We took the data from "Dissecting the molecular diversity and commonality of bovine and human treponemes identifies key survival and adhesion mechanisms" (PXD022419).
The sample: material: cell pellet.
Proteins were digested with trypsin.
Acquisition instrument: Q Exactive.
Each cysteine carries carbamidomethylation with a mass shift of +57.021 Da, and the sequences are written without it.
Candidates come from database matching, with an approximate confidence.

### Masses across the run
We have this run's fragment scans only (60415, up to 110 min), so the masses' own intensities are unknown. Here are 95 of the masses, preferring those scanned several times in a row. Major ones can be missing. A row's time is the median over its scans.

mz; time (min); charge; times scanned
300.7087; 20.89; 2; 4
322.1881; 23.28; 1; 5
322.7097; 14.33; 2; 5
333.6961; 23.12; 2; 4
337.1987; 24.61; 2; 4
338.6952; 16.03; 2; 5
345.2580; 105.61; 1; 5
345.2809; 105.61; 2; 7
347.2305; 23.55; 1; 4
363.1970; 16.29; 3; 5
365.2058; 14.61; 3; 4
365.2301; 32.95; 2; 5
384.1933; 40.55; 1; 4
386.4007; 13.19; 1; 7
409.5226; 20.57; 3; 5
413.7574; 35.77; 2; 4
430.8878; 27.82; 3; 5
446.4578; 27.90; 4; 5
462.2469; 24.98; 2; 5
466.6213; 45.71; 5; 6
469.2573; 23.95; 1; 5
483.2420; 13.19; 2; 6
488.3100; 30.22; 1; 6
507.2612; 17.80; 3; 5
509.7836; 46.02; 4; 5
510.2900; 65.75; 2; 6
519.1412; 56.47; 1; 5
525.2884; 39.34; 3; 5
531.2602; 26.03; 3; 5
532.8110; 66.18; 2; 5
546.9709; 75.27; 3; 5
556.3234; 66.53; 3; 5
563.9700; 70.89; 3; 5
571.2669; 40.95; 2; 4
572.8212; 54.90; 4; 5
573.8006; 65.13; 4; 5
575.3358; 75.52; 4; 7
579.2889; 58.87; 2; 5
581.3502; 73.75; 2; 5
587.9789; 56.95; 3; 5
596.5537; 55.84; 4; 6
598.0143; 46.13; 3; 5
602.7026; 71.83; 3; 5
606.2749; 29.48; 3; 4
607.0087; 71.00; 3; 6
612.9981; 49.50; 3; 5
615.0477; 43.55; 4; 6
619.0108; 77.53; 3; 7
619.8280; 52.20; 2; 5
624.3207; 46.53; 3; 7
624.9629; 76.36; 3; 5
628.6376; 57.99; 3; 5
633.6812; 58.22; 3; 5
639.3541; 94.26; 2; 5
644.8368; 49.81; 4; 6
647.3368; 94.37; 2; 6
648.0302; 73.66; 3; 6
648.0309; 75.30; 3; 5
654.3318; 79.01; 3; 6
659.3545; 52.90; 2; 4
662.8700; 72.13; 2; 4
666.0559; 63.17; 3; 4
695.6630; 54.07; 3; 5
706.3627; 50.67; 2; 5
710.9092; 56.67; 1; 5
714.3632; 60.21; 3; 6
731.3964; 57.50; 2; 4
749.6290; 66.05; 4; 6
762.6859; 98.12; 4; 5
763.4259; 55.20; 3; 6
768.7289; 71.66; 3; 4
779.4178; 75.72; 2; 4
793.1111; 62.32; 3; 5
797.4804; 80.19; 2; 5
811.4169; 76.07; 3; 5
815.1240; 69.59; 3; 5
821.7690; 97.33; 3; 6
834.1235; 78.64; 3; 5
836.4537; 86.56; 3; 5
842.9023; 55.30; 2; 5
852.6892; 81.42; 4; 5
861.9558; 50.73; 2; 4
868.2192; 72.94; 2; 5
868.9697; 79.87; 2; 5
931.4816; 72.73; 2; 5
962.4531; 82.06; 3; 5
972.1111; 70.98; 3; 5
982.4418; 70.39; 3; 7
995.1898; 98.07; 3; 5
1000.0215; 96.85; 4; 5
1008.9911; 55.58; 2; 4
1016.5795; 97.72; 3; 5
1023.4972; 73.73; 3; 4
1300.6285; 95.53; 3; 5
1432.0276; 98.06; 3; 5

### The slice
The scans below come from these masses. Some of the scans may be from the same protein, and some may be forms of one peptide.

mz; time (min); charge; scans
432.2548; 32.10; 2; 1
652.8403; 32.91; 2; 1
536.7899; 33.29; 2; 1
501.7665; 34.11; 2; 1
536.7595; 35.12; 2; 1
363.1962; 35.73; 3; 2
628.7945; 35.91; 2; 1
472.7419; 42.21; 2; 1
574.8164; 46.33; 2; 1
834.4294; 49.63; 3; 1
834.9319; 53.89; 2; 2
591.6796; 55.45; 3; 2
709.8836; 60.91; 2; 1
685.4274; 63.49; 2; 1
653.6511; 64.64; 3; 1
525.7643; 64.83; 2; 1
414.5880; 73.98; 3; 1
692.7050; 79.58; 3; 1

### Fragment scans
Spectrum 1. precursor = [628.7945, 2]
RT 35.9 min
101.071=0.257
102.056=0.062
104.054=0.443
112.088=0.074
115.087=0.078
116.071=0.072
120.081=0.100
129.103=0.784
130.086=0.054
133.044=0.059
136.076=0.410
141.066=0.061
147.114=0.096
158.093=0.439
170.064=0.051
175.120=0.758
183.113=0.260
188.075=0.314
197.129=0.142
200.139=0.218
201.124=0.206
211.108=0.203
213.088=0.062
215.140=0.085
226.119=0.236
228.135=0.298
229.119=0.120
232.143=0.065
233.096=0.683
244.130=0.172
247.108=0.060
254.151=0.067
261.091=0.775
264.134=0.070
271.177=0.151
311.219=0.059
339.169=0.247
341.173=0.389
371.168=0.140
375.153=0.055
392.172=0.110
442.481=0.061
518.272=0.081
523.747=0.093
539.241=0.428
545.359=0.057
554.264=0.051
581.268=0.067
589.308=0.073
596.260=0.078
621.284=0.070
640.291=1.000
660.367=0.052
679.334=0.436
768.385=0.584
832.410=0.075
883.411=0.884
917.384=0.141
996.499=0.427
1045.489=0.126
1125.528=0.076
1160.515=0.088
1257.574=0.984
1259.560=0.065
Identified fragments: [(175.120, "y1"), (232.143, "y2"), (392.172, "y3"), (539.241, "y4"), (640.291, "y5"), (768.385, "y6"), (883.411, "y7"), (996.499, "y8"), (261.091, "b2"), (158.093, "y1-NH3"), (554.264, "y9-H2O++"), (233.096, "a2"), (201.124, "internal LD-CO"), (229.119, "internal LD"), (244.130, "internal DK"), (102.056, "E immonium"), (104.054, "M immonium"), (112.088, "R-NH3 immonium"), (120.081, "F immonium"), (133.044, "C(cam) immonium")]
Top hit: MELDKTFCGR, 99%
From: Paraslipin (FUT82_15255, A0A0B7H044, Treponema phagedenis)

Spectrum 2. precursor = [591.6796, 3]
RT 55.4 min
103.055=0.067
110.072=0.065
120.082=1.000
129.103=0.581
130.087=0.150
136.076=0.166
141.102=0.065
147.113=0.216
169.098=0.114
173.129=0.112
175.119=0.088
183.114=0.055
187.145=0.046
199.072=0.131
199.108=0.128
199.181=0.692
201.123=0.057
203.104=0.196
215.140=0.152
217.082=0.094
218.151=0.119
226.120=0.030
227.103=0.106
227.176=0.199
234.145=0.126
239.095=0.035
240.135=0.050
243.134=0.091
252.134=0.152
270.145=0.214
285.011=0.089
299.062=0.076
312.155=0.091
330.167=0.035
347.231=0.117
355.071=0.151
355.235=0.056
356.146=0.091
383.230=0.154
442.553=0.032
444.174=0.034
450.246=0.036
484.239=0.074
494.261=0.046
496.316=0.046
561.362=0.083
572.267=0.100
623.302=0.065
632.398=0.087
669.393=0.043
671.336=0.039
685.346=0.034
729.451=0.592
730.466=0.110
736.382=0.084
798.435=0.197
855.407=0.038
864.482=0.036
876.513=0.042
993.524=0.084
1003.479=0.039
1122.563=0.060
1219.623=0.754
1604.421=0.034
Identified fragments: [(147.113, "y1"), (234.145, "y2"), (347.231, "y3"), (561.362, "y5"), (632.398, "y6"), (729.451, "y7"), (876.513, "y8"), (227.176, "b2"), (669.393, "b6"), (798.435, "b7"), (129.103, "y1-H2O"), (130.087, "y1-NH3"), (199.181, "a2"), (252.134, "internal PAT-H2O"), (270.145, "internal PAT"), (383.230, "internal PATI"), (444.174, "internal DAQE"), (496.316, "internal PATIL"), (120.082, "F immonium")]
Top hit: ILKDAQEVFPATILSK, 99%
From: Ribonuclease Z (rnz, A0AAE6IW99, Treponema phagedenis)
Probable second peptide in the scan: LLESLPEEKIEEFAK/3 at m/z 592.32, with y2 218.151, y4 494.261, y5 623.302, y7 864.482, y8 993.524, y9 1122.563, y10 1219.623

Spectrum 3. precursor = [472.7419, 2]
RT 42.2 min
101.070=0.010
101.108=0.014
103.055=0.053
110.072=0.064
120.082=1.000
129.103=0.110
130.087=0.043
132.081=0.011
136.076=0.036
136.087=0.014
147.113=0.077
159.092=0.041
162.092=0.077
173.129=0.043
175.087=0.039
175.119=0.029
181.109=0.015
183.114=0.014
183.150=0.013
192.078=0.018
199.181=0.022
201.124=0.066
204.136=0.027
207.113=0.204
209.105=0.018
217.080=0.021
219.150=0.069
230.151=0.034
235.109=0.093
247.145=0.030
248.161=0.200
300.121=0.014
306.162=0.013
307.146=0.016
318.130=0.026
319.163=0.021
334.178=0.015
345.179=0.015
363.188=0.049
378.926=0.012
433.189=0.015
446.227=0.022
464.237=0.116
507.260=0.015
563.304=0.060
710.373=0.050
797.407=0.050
Identified fragments: [(147.113, "y1"), (248.161, "y2"), (363.188, "y3"), (464.237, "y4"), (563.304, "y5"), (710.373, "y6"), (797.407, "y7"), (235.109, "b2"), (129.103, "y1-H2O"), (130.087, "y1-NH3"), (230.151, "y2-H2O"), (345.179, "y3-H2O"), (446.227, "y4-H2O"), (207.113, "a2"), (173.129, "internal VT-CO"), (183.114, "internal VT-H2O"), (201.124, "internal VT"), (217.080, "internal TD"), (219.150, "internal FV-CO"), (247.145, "internal FV"), (300.121, "internal TDT-H2O"), (318.130, "internal TDT"), (334.178, "internal SFV"), (101.108, "K immonium"), (120.082, "F immonium")]
Top hit: FSFVTDTK, 99%
From: Ribonuclease Z (rnz, A0AAE6IW99, Treponema phagedenis)

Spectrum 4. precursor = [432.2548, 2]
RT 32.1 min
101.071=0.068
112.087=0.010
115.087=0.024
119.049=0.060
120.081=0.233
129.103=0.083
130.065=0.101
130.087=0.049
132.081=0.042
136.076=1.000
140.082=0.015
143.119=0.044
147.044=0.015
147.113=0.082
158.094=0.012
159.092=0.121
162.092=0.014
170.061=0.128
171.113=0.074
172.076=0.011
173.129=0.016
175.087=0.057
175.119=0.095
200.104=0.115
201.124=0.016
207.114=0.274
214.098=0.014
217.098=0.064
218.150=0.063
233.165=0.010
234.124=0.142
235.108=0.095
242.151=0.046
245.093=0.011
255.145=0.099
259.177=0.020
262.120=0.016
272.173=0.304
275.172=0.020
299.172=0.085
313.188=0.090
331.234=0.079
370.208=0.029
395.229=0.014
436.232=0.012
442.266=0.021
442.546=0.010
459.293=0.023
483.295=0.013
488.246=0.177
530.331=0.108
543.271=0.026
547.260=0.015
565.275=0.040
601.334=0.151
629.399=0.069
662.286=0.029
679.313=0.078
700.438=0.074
Identified fragments: [(147.113, "y1"), (218.150, "y2"), (331.234, "y3"), (459.293, "y4"), (530.331, "y5"), (629.399, "y6"), (700.438, "y7"), (235.108, "b2"), (129.103, "y1-H2O"), (130.087, "y1-NH3"), (201.124, "y2-NH3"), (442.266, "y4-NH3"), (217.098, "b2-H2O"), (207.114, "a2"), (143.119, "internal AV-CO"), (171.113, "internal AV"), (200.104, "internal AQ"), (242.151, "internal QL"), (299.172, "internal VAQ"), (313.188, "internal AQL"), (370.208, "internal AVAQ"), (101.071, "Q immonium"), (136.076, "Y immonium")]
Top hit: YAVAQLAK, 99%
From: Paraslipin (FUT82_15255, A0A0B7H044, Treponema phagedenis)

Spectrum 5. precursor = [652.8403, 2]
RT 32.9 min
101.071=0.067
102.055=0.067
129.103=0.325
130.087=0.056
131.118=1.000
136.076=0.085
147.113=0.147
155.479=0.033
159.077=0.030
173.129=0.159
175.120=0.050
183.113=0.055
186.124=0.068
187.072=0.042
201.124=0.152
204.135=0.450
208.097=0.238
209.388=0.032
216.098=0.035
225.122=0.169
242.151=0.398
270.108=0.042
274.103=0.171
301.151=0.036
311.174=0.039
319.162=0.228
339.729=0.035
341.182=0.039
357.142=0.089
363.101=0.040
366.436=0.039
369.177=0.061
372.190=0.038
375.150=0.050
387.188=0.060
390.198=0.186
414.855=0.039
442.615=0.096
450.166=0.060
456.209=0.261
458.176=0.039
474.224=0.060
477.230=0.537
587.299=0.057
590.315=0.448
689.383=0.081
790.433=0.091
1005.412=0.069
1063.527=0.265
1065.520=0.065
Identified fragments: [(147.113, "y1"), (204.135, "y2"), (319.162, "y3"), (390.198, "y4"), (477.230, "y5"), (590.315, "y6"), (689.383, "y7"), (790.433, "y8"), (1063.527, "y11"), (242.151, "b2"), (129.103, "y1-H2O"), (130.087, "y1-NH3"), (186.124, "y2-H2O"), (301.151, "y3-H2O"), (372.190, "y4-H2O"), (225.122, "b2-NH3"), (311.174, "b3-H2O"), (369.177, "b4-NH3"), (159.077, "internal SA"), (173.129, "internal TV-CO"), (183.113, "internal TV-H2O"), (187.072, "internal GE"), (201.124, "internal TV"), (216.098, "internal QS"), (274.103, "internal SGE"), (375.150, "internal SGET"), (387.188, "internal GETV"), (101.071, "Q immonium"), (102.055, "E immonium")]
Top hit: LQSGETVLSADGK, 99%
From: Ribonuclease Z (rnz, A0AAE6IW99, Treponema phagedenis)

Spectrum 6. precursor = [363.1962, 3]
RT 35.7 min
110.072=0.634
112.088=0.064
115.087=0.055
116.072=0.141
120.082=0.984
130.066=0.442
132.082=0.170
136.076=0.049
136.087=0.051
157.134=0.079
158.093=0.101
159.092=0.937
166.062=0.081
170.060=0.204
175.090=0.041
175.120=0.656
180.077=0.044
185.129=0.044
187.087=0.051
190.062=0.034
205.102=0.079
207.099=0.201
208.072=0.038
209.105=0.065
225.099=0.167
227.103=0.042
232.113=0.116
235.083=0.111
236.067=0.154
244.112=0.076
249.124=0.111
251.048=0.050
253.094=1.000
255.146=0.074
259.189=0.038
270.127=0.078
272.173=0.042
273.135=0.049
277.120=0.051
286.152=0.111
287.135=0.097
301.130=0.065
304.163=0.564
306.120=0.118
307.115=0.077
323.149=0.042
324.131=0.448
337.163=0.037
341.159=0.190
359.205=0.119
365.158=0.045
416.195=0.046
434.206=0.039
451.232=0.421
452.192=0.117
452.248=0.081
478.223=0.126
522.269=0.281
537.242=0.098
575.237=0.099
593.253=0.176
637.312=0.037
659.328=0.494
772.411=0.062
Identified fragments: [(175.120, "y1"), (272.173, "y2"), (359.205, "y3"), (522.269, "y4"), (659.328, "y5"), (772.411, "y6"), (158.093, "y1-NH3"), (255.146, "y2-NH3"), (175.090, "a2"), (110.072, "H immonium"), (112.088, "R-NH3 immonium"), (136.076, "Y immonium")]
Top hit: MALIHYSPR, 99%
From: Ribonuclease Z (rnz, A0AAE6IW99, Treponema phagedenis)
Probable second peptide in the scan: DHAQWFER/3 at m/z 363.50, with b2 253.094, y2 304.163, b3 324.131, y3 451.232, b4 452.192, y4 637.312

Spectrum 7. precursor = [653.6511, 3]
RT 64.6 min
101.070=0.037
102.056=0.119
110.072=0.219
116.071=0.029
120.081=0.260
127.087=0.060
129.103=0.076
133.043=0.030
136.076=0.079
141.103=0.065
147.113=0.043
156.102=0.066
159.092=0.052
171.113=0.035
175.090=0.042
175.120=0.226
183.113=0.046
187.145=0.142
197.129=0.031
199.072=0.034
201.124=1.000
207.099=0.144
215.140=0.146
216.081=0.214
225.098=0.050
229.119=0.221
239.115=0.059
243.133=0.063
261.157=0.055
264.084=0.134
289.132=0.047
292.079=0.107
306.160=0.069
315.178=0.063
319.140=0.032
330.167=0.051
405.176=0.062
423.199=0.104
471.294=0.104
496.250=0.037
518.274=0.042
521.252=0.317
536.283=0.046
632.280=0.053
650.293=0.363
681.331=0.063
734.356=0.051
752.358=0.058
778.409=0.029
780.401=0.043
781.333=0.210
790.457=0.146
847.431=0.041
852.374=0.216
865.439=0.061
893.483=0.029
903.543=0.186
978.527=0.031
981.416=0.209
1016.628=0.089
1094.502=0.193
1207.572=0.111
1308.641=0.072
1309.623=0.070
Identified fragments: [(175.120, "y1"), (306.160, "y2"), (521.252, "y4"), (650.293, "y5"), (781.333, "y6"), (852.374, "y7"), (981.416, "y8"), (1094.502, "y9"), (1207.572, "y10"), (1308.641, "y11"), (229.119, "b2"), (330.167, "b3"), (752.358, "b7"), (865.439, "b8"), (978.527, "b9"), (289.132, "y2-NH3"), (632.280, "y5-H2O"), (734.356, "b7-H2O"), (847.431, "b8-H2O"), (201.124, "a2"), (187.145, "internal IT-CO"), (197.129, "internal IT-H2O"), (215.140, "internal IT"), (225.098, "internal SH"), (239.115, "internal HT"), (243.133, "internal LE"), (423.199, "internal TPSH"), (536.283, "internal PSHTI"), (101.070, "Q immonium"), (102.056, "E immonium"), (110.072, "H immonium")]
Top hit: DITPSHTILEAMESQMR, 99%
From: Paraslipin (FUT82_15255, A0A0B7H044, Treponema phagedenis)

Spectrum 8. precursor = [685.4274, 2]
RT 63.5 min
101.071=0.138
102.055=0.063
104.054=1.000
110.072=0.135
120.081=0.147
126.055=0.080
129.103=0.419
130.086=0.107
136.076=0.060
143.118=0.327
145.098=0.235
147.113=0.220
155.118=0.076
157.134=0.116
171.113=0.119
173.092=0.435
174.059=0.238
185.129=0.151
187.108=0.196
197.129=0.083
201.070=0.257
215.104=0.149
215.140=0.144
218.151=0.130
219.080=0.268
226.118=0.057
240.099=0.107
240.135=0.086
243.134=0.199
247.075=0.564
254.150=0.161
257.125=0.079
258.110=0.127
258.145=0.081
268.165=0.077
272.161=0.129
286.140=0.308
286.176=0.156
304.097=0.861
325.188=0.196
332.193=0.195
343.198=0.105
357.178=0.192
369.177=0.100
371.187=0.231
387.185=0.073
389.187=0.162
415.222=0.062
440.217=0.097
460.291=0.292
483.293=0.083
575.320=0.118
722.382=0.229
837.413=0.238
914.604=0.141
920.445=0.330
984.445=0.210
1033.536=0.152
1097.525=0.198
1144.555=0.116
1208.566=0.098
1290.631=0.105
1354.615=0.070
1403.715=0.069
Identified fragments: [(147.113, "y1"), (914.604, "y9"), (215.104, "b2"), (286.140, "b3"), (357.178, "b4"), (129.103, "y1-H2O"), (130.086, "y1-NH3"), (187.108, "a2"), (258.145, "a3")]
Top hit: DVAAVASLAAILKK, 90%
From: Paraslipin (FUT82_15255, A0A0B7H044, Treponema phagedenis)
Probable second peptide in the scan: MDGITALEQIM[+15.9949]DFDKNAK/3 at m/z 686.00, with y2 218.151, b2 247.075, b3 304.097, y3 332.193, y4 460.291, y5 575.320, y6 722.382, y7 837.413, y8 984.445, y9 1097.525

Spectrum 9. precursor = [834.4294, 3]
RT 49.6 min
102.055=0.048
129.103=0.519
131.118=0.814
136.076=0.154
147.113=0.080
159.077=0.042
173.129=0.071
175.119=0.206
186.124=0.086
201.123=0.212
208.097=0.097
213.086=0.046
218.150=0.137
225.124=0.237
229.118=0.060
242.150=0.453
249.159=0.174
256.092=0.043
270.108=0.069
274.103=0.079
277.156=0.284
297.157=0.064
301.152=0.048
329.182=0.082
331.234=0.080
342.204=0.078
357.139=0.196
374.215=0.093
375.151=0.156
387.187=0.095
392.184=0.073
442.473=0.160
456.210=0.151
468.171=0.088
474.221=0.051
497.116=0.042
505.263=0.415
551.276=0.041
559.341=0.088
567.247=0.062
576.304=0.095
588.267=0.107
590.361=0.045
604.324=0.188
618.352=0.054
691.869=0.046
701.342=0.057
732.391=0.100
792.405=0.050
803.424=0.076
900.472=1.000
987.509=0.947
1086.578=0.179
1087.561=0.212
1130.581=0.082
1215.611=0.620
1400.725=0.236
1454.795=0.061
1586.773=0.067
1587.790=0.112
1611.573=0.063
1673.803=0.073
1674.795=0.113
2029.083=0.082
Against scan 5, this peptide measures about 1196.60 Da heavier. The peaks in common include that scan's b2. Moved by the same mass: scan 5's y2 to 1400.725 (y14 here), y4 to 1586.773 (y16 here), y5 to 1673.803 (y17 here).
Identified fragments: [(175.119, "y1"), (374.215, "y4"), (505.263, "y5"), (604.324, "y6"), (732.391, "y7"), (803.424, "y8"), (900.472, "y9"), (987.509, "y10"), (1086.578, "y11"), (1215.611, "y12"), (1400.725, "y14"), (1586.773, "y16"), (1673.803, "y17"), (1130.581, "y23++"), (242.150, "b2"), (329.182, "b3"), (691.869, "y14-H2O++"), (225.124, "b2-NH3"), (792.405, "b16-H2O++"), (159.077, "internal SA"), (173.129, "internal TV-CO"), (186.124, "internal GK"), (201.123, "internal TV"), (229.118, "internal EV"), (256.092, "internal SGE-H2O"), (274.103, "internal SGE"), (297.157, "internal PAQ"), (301.152, "internal DGK"), (375.151, "internal SGET"), (387.187, "internal GETV"), (102.055, "E immonium"), (1587.790, "y16 13C"), (1674.795, "y17 13C")]
Top hit: LQSGETVLSADGKEVSPAQVMGAAR, 99%
From: Ribonuclease Z (rnz, A0AAE6IW99, Treponema phagedenis)

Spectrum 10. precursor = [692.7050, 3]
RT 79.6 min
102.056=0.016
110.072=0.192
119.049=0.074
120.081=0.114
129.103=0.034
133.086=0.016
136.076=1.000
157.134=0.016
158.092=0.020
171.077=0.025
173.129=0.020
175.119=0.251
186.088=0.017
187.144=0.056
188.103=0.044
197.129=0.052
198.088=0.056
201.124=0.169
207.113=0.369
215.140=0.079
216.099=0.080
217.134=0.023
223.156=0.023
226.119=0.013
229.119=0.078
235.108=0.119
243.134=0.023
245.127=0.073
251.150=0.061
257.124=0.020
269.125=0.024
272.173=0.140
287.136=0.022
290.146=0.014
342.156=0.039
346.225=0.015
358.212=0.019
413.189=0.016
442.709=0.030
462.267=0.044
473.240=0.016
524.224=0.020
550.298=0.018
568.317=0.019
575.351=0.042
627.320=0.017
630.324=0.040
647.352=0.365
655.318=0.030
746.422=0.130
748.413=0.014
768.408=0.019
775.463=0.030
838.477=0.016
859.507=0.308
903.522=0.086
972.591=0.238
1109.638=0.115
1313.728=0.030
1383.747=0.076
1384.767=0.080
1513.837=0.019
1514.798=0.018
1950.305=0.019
Identified fragments: [(175.119, "y1"), (290.146, "y2"), (550.298, "y4"), (647.352, "y5"), (746.422, "y6"), (859.507, "y7"), (972.591, "y8"), (1109.638, "y9"), (1313.728, "y11"), (1384.767, "y12"), (1513.837, "y13"), (235.108, "b2"), (158.092, "y1-NH3"), (630.324, "y5-NH3"), (748.413, "y13-H2O++"), (207.113, "a2"), (186.088, "internal AN"), (187.144, "internal TL-CO"), (188.103, "internal NT-CO"), (197.129, "internal VP"), (198.088, "internal NT-H2O"), (201.124, "internal ID-CO"), (215.140, "internal TL"), (216.099, "internal NT"), (217.134, "internal PF-CO"), (223.156, "internal HL-CO"), (229.119, "internal ID"), (243.134, "internal LE"), (245.127, "internal PF"), (251.150, "internal HL"), (269.125, "internal ANT-H2O"), (287.136, "internal ANT"), (342.156, "internal GFH"), (358.212, "internal PFI"), (473.240, "internal PFID"), (102.056, "E immonium"), (110.072, "H immonium"), (120.081, "F immonium"), (136.076, "Y immonium")]
Top hit: YANTLEAGFHLLVPFIDR, 99%
From: Paraslipin (FUT82_15255, A0A0B7H044, Treponema phagedenis)

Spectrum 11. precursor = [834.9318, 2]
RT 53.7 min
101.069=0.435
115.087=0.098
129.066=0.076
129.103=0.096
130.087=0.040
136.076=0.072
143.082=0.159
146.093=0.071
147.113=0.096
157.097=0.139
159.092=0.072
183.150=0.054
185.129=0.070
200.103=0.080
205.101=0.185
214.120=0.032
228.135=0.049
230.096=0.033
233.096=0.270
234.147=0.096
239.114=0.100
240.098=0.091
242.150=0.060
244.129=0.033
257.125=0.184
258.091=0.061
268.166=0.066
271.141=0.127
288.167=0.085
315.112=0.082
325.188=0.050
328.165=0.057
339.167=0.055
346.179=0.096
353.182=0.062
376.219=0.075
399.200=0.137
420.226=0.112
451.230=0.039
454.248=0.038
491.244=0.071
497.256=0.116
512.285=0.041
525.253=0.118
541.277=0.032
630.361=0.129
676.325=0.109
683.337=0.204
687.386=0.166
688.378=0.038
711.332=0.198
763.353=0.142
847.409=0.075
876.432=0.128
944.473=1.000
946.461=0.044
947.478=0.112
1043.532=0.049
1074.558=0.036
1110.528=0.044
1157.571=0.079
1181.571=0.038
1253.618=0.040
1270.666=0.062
Identified fragments: [(147.113, "y1"), (234.147, "y2"), (420.226, "y3"), (630.361, "y5"), (687.386, "y6"), (847.409, "y7"), (944.473, "y8"), (1043.532, "y9"), (1157.571, "y10"), (1270.666, "y11"), (143.082, "b2"), (271.141, "b3"), (399.200, "b4"), (512.285, "b5"), (129.103, "y1-H2O"), (130.087, "y1-NH3"), (115.087, "a2"), (268.166, "internal GPL"), (315.112, "internal PCG"), (328.165, "internal AQQ"), (454.248, "internal GPLW"), (525.253, "internal PCGPL"), (711.332, "internal PCGPLW"), (159.092, "W immonium")]
Top hit: AAQQLNVPCGPLWSK, 99%
From: Ribonuclease Z (rnz, A0AAE6IW99, Treponema phagedenis)

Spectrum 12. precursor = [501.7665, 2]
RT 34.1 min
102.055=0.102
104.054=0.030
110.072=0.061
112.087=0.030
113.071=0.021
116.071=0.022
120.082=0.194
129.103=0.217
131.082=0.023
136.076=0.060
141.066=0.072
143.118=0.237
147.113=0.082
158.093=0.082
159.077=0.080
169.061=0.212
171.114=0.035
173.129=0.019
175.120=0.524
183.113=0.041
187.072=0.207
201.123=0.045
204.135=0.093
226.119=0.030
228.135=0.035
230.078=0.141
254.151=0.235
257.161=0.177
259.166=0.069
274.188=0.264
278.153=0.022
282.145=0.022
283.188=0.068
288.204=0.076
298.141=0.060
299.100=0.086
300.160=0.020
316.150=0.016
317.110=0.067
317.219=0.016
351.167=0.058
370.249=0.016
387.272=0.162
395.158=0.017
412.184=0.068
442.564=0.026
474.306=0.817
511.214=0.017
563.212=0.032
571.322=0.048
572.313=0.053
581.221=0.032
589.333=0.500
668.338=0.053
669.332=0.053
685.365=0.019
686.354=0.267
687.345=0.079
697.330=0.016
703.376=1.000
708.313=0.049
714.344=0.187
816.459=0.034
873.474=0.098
Identified fragments: [(175.120, "y1"), (274.188, "y2"), (387.272, "y3"), (474.306, "y4"), (589.333, "y5"), (703.376, "y6"), (816.459, "y7"), (873.474, "y8"), (187.072, "b2"), (300.160, "b3"), (158.093, "y1-NH3"), (257.161, "y2-NH3"), (370.249, "y3-NH3"), (571.322, "y5-H2O"), (685.365, "y6-H2O"), (686.354, "y6-NH3"), (169.061, "b2-H2O"), (282.145, "b3-H2O"), (511.214, "b5-H2O"), (102.055, "a1"), (159.077, "a2"), (143.118, "internal GI-CO"), (171.114, "internal GI"), (173.129, "internal SI-CO"), (183.113, "internal SI-H2O"), (201.123, "internal SI"), (228.135, "internal IN"), (230.078, "internal ND"), (298.141, "internal DSI-H2O"), (299.100, "internal NDS-H2O"), (316.150, "internal DSI"), (317.110, "internal NDS"), (112.087, "R-NH3 immonium")]
Top hit: EGINDSIVR, 99%
From: Paraslipin (FUT82_15255, A0A0B7H044, Treponema phagedenis)

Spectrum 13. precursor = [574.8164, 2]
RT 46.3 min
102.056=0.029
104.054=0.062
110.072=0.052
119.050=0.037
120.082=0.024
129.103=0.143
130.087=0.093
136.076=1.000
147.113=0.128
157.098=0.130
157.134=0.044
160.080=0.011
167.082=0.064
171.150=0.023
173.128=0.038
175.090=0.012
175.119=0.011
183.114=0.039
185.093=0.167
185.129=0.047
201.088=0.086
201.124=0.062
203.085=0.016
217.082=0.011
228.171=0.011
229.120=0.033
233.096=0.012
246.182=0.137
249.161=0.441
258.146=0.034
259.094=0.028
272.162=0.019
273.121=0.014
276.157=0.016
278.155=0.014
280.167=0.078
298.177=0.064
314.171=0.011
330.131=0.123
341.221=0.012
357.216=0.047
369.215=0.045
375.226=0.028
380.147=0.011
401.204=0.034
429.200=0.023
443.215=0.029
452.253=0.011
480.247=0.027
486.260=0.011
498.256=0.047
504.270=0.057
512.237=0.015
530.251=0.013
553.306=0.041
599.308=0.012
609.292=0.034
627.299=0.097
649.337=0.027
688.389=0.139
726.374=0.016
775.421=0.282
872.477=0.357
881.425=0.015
Identified fragments: [(147.113, "y1"), (246.182, "y2"), (375.226, "y3"), (504.270, "y4"), (688.389, "y6"), (775.421, "y7"), (872.477, "y8"), (129.103, "y1-H2O"), (130.087, "y1-NH3"), (228.171, "y2-H2O"), (357.216, "y3-H2O"), (486.260, "y4-H2O"), (249.161, "a2"), (157.098, "internal PS-CO"), (157.134, "internal IA-CO"), (167.082, "internal PS-H2O"), (173.128, "internal SI-CO"), (183.114, "internal SI-H2O"), (185.093, "internal PS"), (185.129, "internal IA"), (201.088, "internal AE"), (201.124, "internal SI"), (229.120, "internal EV"), (259.094, "internal EE"), (272.162, "internal SIA"), (280.167, "internal LPS-H2O"), (298.177, "internal LPS"), (314.171, "internal IAE"), (330.131, "internal AEE"), (369.215, "internal PSIA"), (401.204, "internal SIAE"), (429.200, "internal AEEV"), (443.215, "internal IAEE"), (498.256, "internal PSIAE"), (627.299, "internal PSIAEE"), (102.056, "E immonium"), (136.076, "Y immonium")]
Top hit: YLPSIAEEVK, 99%
From: Ribonuclease Z (rnz, A0AAE6IW99, Treponema phagedenis)

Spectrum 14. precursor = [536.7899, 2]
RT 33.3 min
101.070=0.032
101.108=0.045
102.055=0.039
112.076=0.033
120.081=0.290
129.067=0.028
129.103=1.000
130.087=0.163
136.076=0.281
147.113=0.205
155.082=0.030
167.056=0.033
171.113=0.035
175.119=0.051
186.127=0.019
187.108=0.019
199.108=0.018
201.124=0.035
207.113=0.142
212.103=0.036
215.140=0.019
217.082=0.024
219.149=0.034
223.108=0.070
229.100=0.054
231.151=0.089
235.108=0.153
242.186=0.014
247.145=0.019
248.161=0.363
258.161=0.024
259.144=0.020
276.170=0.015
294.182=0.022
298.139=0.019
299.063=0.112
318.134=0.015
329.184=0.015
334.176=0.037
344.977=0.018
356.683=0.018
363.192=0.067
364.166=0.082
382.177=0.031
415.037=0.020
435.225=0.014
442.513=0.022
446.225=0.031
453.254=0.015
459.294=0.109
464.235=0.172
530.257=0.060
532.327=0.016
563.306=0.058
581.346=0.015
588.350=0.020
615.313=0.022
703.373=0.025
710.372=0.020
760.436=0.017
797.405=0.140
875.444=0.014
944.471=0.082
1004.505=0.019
Against scan 3, this peptide measures about 128.10 Da heavier. The peaks in common include that scan's y1, y2, y3, y4, y5, y6 and y7.
Identified fragments: [(147.113, "y1"), (248.161, "y2"), (363.192, "y3"), (464.235, "y4"), (563.306, "y5"), (710.372, "y6"), (797.405, "y7"), (944.471, "y8"), (276.170, "b2"), (129.103, "y1-H2O"), (130.087, "y1-NH3"), (446.225, "y4-H2O"), (258.161, "b2-H2O"), (259.144, "b2-NH3"), (101.108, "a1"), (334.176, "internal SFV"), (364.166, "internal FSF-H2O"), (382.177, "internal FSF"), (435.225, "internal SFVT"), (120.081, "F immonium")]
Top hit: KFSFVTDTK, 99%
From: Ribonuclease Z (rnz, A0AAE6IW99, Treponema phagedenis)

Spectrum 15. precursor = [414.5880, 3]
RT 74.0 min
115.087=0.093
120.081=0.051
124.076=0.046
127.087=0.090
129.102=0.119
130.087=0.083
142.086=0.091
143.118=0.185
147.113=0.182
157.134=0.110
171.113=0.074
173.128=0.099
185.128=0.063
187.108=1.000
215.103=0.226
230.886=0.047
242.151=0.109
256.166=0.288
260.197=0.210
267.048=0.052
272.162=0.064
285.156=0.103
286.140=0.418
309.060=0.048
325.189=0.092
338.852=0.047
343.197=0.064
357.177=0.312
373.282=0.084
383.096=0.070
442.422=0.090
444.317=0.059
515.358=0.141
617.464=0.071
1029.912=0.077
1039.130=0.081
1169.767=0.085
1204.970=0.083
Relative to scan 8, the neutral mass is about 128.10 Da lighter. Recurring here: scan 8's b2, b3, b4 and y1.
Identified fragments: [(147.113, "y1"), (260.197, "y2"), (373.282, "y3"), (444.317, "y4"), (515.358, "y5"), (215.103, "b2"), (286.140, "b3"), (357.177, "b4"), (129.102, "y1-H2O"), (130.087, "y1-NH3"), (187.108, "a2"), (143.118, "internal VA-CO"), (157.134, "internal LA-CO"), (171.113, "internal VA"), (185.128, "internal LA"), (242.151, "internal VAA"), (256.166, "internal LAA"), (272.162, "internal ASL"), (343.197, "internal ASLA")]
Top hit: DVAAVASLAAILK, 99%
From: Paraslipin (FUT82_15255, A0A0B7H044, Treponema phagedenis)

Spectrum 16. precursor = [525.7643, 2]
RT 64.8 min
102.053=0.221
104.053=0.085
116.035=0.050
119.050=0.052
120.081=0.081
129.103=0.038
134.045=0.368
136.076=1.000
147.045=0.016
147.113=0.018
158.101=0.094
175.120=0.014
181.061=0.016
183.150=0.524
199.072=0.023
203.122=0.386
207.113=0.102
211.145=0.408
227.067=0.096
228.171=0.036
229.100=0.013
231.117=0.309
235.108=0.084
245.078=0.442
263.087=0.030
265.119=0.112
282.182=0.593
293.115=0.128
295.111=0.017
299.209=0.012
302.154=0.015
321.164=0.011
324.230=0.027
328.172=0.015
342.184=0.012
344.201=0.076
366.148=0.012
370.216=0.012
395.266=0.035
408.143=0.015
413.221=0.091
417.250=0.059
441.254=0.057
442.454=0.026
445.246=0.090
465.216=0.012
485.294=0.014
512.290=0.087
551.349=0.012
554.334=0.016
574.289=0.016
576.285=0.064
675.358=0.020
Identified fragments: [(134.045, "y1"), (263.087, "y2"), (231.117, "b2"), (344.201, "b3"), (441.254, "b4"), (554.334, "b5"), (116.035, "y1-H2O"), (245.078, "y2-H2O"), (408.143, "y3-H2O"), (203.122, "a2"), (183.150, "internal IP-CO"), (207.113, "internal AY-CO"), (211.145, "internal IP"), (235.108, "internal AY"), (265.119, "internal YE-CO"), (282.182, "internal PIA"), (293.115, "internal YE"), (324.230, "internal IPI"), (395.266, "internal IPIA"), (445.246, "internal PIAY"), (574.289, "internal PIAYE"), (104.053, "M immonium"), (136.076, "Y immonium")]
Top hit: MVIPIAYED, 98%
From: Ribonuclease Z (rnz, A0AAE6IW99, Treponema phagedenis)

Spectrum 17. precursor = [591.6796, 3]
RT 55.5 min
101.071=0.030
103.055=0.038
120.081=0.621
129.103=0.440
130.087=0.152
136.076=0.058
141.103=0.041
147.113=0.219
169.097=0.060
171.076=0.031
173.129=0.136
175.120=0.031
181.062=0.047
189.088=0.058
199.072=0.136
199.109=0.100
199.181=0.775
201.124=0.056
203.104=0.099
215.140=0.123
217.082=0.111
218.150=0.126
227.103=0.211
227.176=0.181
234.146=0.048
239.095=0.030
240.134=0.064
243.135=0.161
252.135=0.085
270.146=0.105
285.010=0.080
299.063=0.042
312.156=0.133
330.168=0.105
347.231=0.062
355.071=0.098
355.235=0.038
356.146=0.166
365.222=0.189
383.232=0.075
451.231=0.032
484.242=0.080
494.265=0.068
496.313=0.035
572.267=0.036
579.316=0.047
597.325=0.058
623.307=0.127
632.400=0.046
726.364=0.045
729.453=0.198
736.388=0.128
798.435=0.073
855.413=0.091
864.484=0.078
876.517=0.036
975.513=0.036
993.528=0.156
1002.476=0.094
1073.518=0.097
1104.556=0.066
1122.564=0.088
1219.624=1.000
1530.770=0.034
Same precursor as scan 2 and at about the same time. Recurring here: scan 2's b2, b7, y1, y2, y3, y6, y7 and y8.
Identified fragments: [(147.113, "y1"), (234.146, "y2"), (347.231, "y3"), (632.400, "y6"), (729.453, "y7"), (876.517, "y8"), (227.176, "b2"), (798.435, "b7"), (129.103, "y1-H2O"), (130.087, "y1-NH3"), (199.181, "a2"), (252.135, "internal PAT-H2O"), (270.146, "internal PAT"), (383.232, "internal PATI"), (496.313, "internal PATIL"), (101.071, "Q immonium"), (120.081, "F immonium")]
Top hit: ILKDAQEVFPATILSK, 99%
From: Ribonuclease Z (rnz, A0AAE6IW99, Treponema phagedenis)
Probable second peptide in the scan: LLESLPEEKIEEFAK/3 at m/z 592.32, with y2 218.150, y4 494.265, y5 623.307, y6 736.388, y7 864.484, y8 993.528, y9 1122.564, y10 1219.624

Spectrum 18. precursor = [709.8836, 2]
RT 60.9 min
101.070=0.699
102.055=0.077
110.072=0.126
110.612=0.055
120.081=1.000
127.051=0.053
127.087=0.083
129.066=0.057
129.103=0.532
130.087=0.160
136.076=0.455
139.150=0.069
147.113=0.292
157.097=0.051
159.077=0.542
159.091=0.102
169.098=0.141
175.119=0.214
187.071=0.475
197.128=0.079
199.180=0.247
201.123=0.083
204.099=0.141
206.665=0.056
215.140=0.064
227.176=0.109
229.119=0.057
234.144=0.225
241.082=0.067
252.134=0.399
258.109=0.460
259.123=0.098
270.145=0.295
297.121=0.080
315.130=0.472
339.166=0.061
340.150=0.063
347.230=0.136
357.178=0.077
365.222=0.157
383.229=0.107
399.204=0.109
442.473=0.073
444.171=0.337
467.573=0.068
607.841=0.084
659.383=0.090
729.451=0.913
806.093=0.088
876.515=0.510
Against scan 2, this peptide measures about 354.26 Da lighter. The peaks in common include scan 2's y1, y2, y3, y7 and y8. Shifted by that mass: that scan's b6 to 315.130 (b3 here), b7 to 444.171 (b4 here).
Identified fragments: [(147.113, "y1"), (234.144, "y2"), (347.230, "y3"), (729.451, "y7"), (365.222, "y7++"), (876.515, "y8"), (187.071, "b2"), (315.130, "b3"), (444.171, "b4"), (129.103, "y1-H2O"), (130.087, "y1-NH3"), (607.841, "y11-H2O++"), (297.121, "b3-H2O"), (159.077, "a2"), (169.098, "internal PA"), (197.128, "internal TI-H2O"), (199.180, "internal IL-CO"), (201.123, "internal LS"), (215.140, "internal TI"), (227.176, "internal IL"), (229.119, "internal EV"), (252.134, "internal PAT-H2O"), (258.109, "internal QE"), (270.145, "internal PAT"), (339.166, "internal QEV-H2O"), (357.178, "internal QEV"), (383.229, "internal PATI"), (101.070, "Q immonium"), (102.055, "E immonium"), (120.081, "F immonium")]
Top hit: DAQEVFPATILSK, 99%
From: Ribonuclease Z (rnz, A0AAE6IW99, Treponema phagedenis)

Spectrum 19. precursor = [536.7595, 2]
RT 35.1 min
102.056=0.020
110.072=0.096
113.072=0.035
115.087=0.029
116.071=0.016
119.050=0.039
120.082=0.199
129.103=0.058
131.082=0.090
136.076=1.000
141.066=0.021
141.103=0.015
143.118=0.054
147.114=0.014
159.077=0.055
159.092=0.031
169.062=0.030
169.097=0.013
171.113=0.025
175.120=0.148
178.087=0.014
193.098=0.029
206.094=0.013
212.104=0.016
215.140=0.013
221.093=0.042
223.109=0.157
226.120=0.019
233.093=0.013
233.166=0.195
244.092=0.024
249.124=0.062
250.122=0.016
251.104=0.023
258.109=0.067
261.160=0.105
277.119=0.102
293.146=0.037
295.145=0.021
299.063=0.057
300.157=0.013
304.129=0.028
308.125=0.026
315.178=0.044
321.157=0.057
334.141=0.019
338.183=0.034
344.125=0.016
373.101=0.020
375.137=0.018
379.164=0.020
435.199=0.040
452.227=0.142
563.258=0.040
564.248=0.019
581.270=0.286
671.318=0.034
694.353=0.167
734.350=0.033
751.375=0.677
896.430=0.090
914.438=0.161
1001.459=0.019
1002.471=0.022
Identified fragments: [(175.120, "y1"), (338.183, "y2"), (452.227, "y3"), (581.270, "y4"), (694.353, "y5"), (751.375, "y6"), (914.438, "y7"), (159.077, "b2"), (379.164, "b4"), (321.157, "y2-NH3"), (435.199, "y3-NH3"), (563.258, "y4-H2O"), (564.248, "y4-NH3"), (734.350, "y6-NH3"), (896.430, "y7-H2O"), (141.066, "b2-H2O"), (304.129, "b3-H2O"), (131.082, "a2"), (143.118, "internal GI-CO"), (171.113, "internal GI"), (193.098, "internal YG-CO"), (221.093, "internal YG"), (223.109, "internal SY-CO"), (233.093, "internal SY-H2O"), (244.092, "internal EN"), (251.104, "internal SY"), (300.157, "internal GIE"), (308.125, "internal SYG"), (102.056, "E immonium"), (136.076, "Y immonium")]
Top hit: ASYGIENYR, 99%
From: Paraslipin (FUT82_15255, A0A0B7H044, Treponema phagedenis)

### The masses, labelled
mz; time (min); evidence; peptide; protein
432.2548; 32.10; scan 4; YAVAQLAK; Paraslipin (A0A0B7H044)
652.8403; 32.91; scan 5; LQSGETVLSADGK; rnz
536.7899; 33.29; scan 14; KFSFVTDTK; rnz
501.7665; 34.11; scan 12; EGINDSIVR; Paraslipin (A0A0B7H044)
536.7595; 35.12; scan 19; ASYGIENYR; Paraslipin (A0A0B7H044)
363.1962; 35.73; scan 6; MALIHYSPR; rnz
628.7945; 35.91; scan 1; MELDKTFCGR; Paraslipin (A0A0B7H044)
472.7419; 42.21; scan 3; FSFVTDTK; rnz
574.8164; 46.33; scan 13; YLPSIAEEVK; rnz
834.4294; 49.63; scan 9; LQSGETVLSADGKEVSPAQVMGAAR; rnz
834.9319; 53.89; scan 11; AAQQLNVPCGPLWSK; rnz
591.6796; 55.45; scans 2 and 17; ILKDAQEVFPATILSK; rnz
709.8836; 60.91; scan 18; DAQEVFPATILSK; rnz
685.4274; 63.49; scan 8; DVAAVASLAAILKK; Paraslipin (A0A0B7H044)
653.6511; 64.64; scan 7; DITPSHTILEAMESQMR; Paraslipin (A0A0B7H044)
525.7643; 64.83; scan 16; MVIPIAYED; rnz
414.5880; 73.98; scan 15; DVAAVASLAAILK; Paraslipin (A0A0B7H044)
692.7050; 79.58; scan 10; YANTLEAGFHLLVPFIDR; Paraslipin (A0A0B7H044)

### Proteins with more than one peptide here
- Scans 1, 4, 7, 8, 10, 12, 15 and 19: 8 peptides of Paraslipin (FUT82_15255, A0A0B7H044, Treponema phagedenis). These scans cover residues 39-56, 99-115, 125-143, 163-179 and 285-298 of its 305 residues.
- Scans 2, 3, 5, 6, 9, 11, 13, 14, 16, 17 and 18: 10 peptides of Ribonuclease Z (rnz, A0AAE6IW99, Treponema phagedenis). These scans cover residues 162-201, 205-223, 265-273, 282-297 and 300-308 of its 308 residues.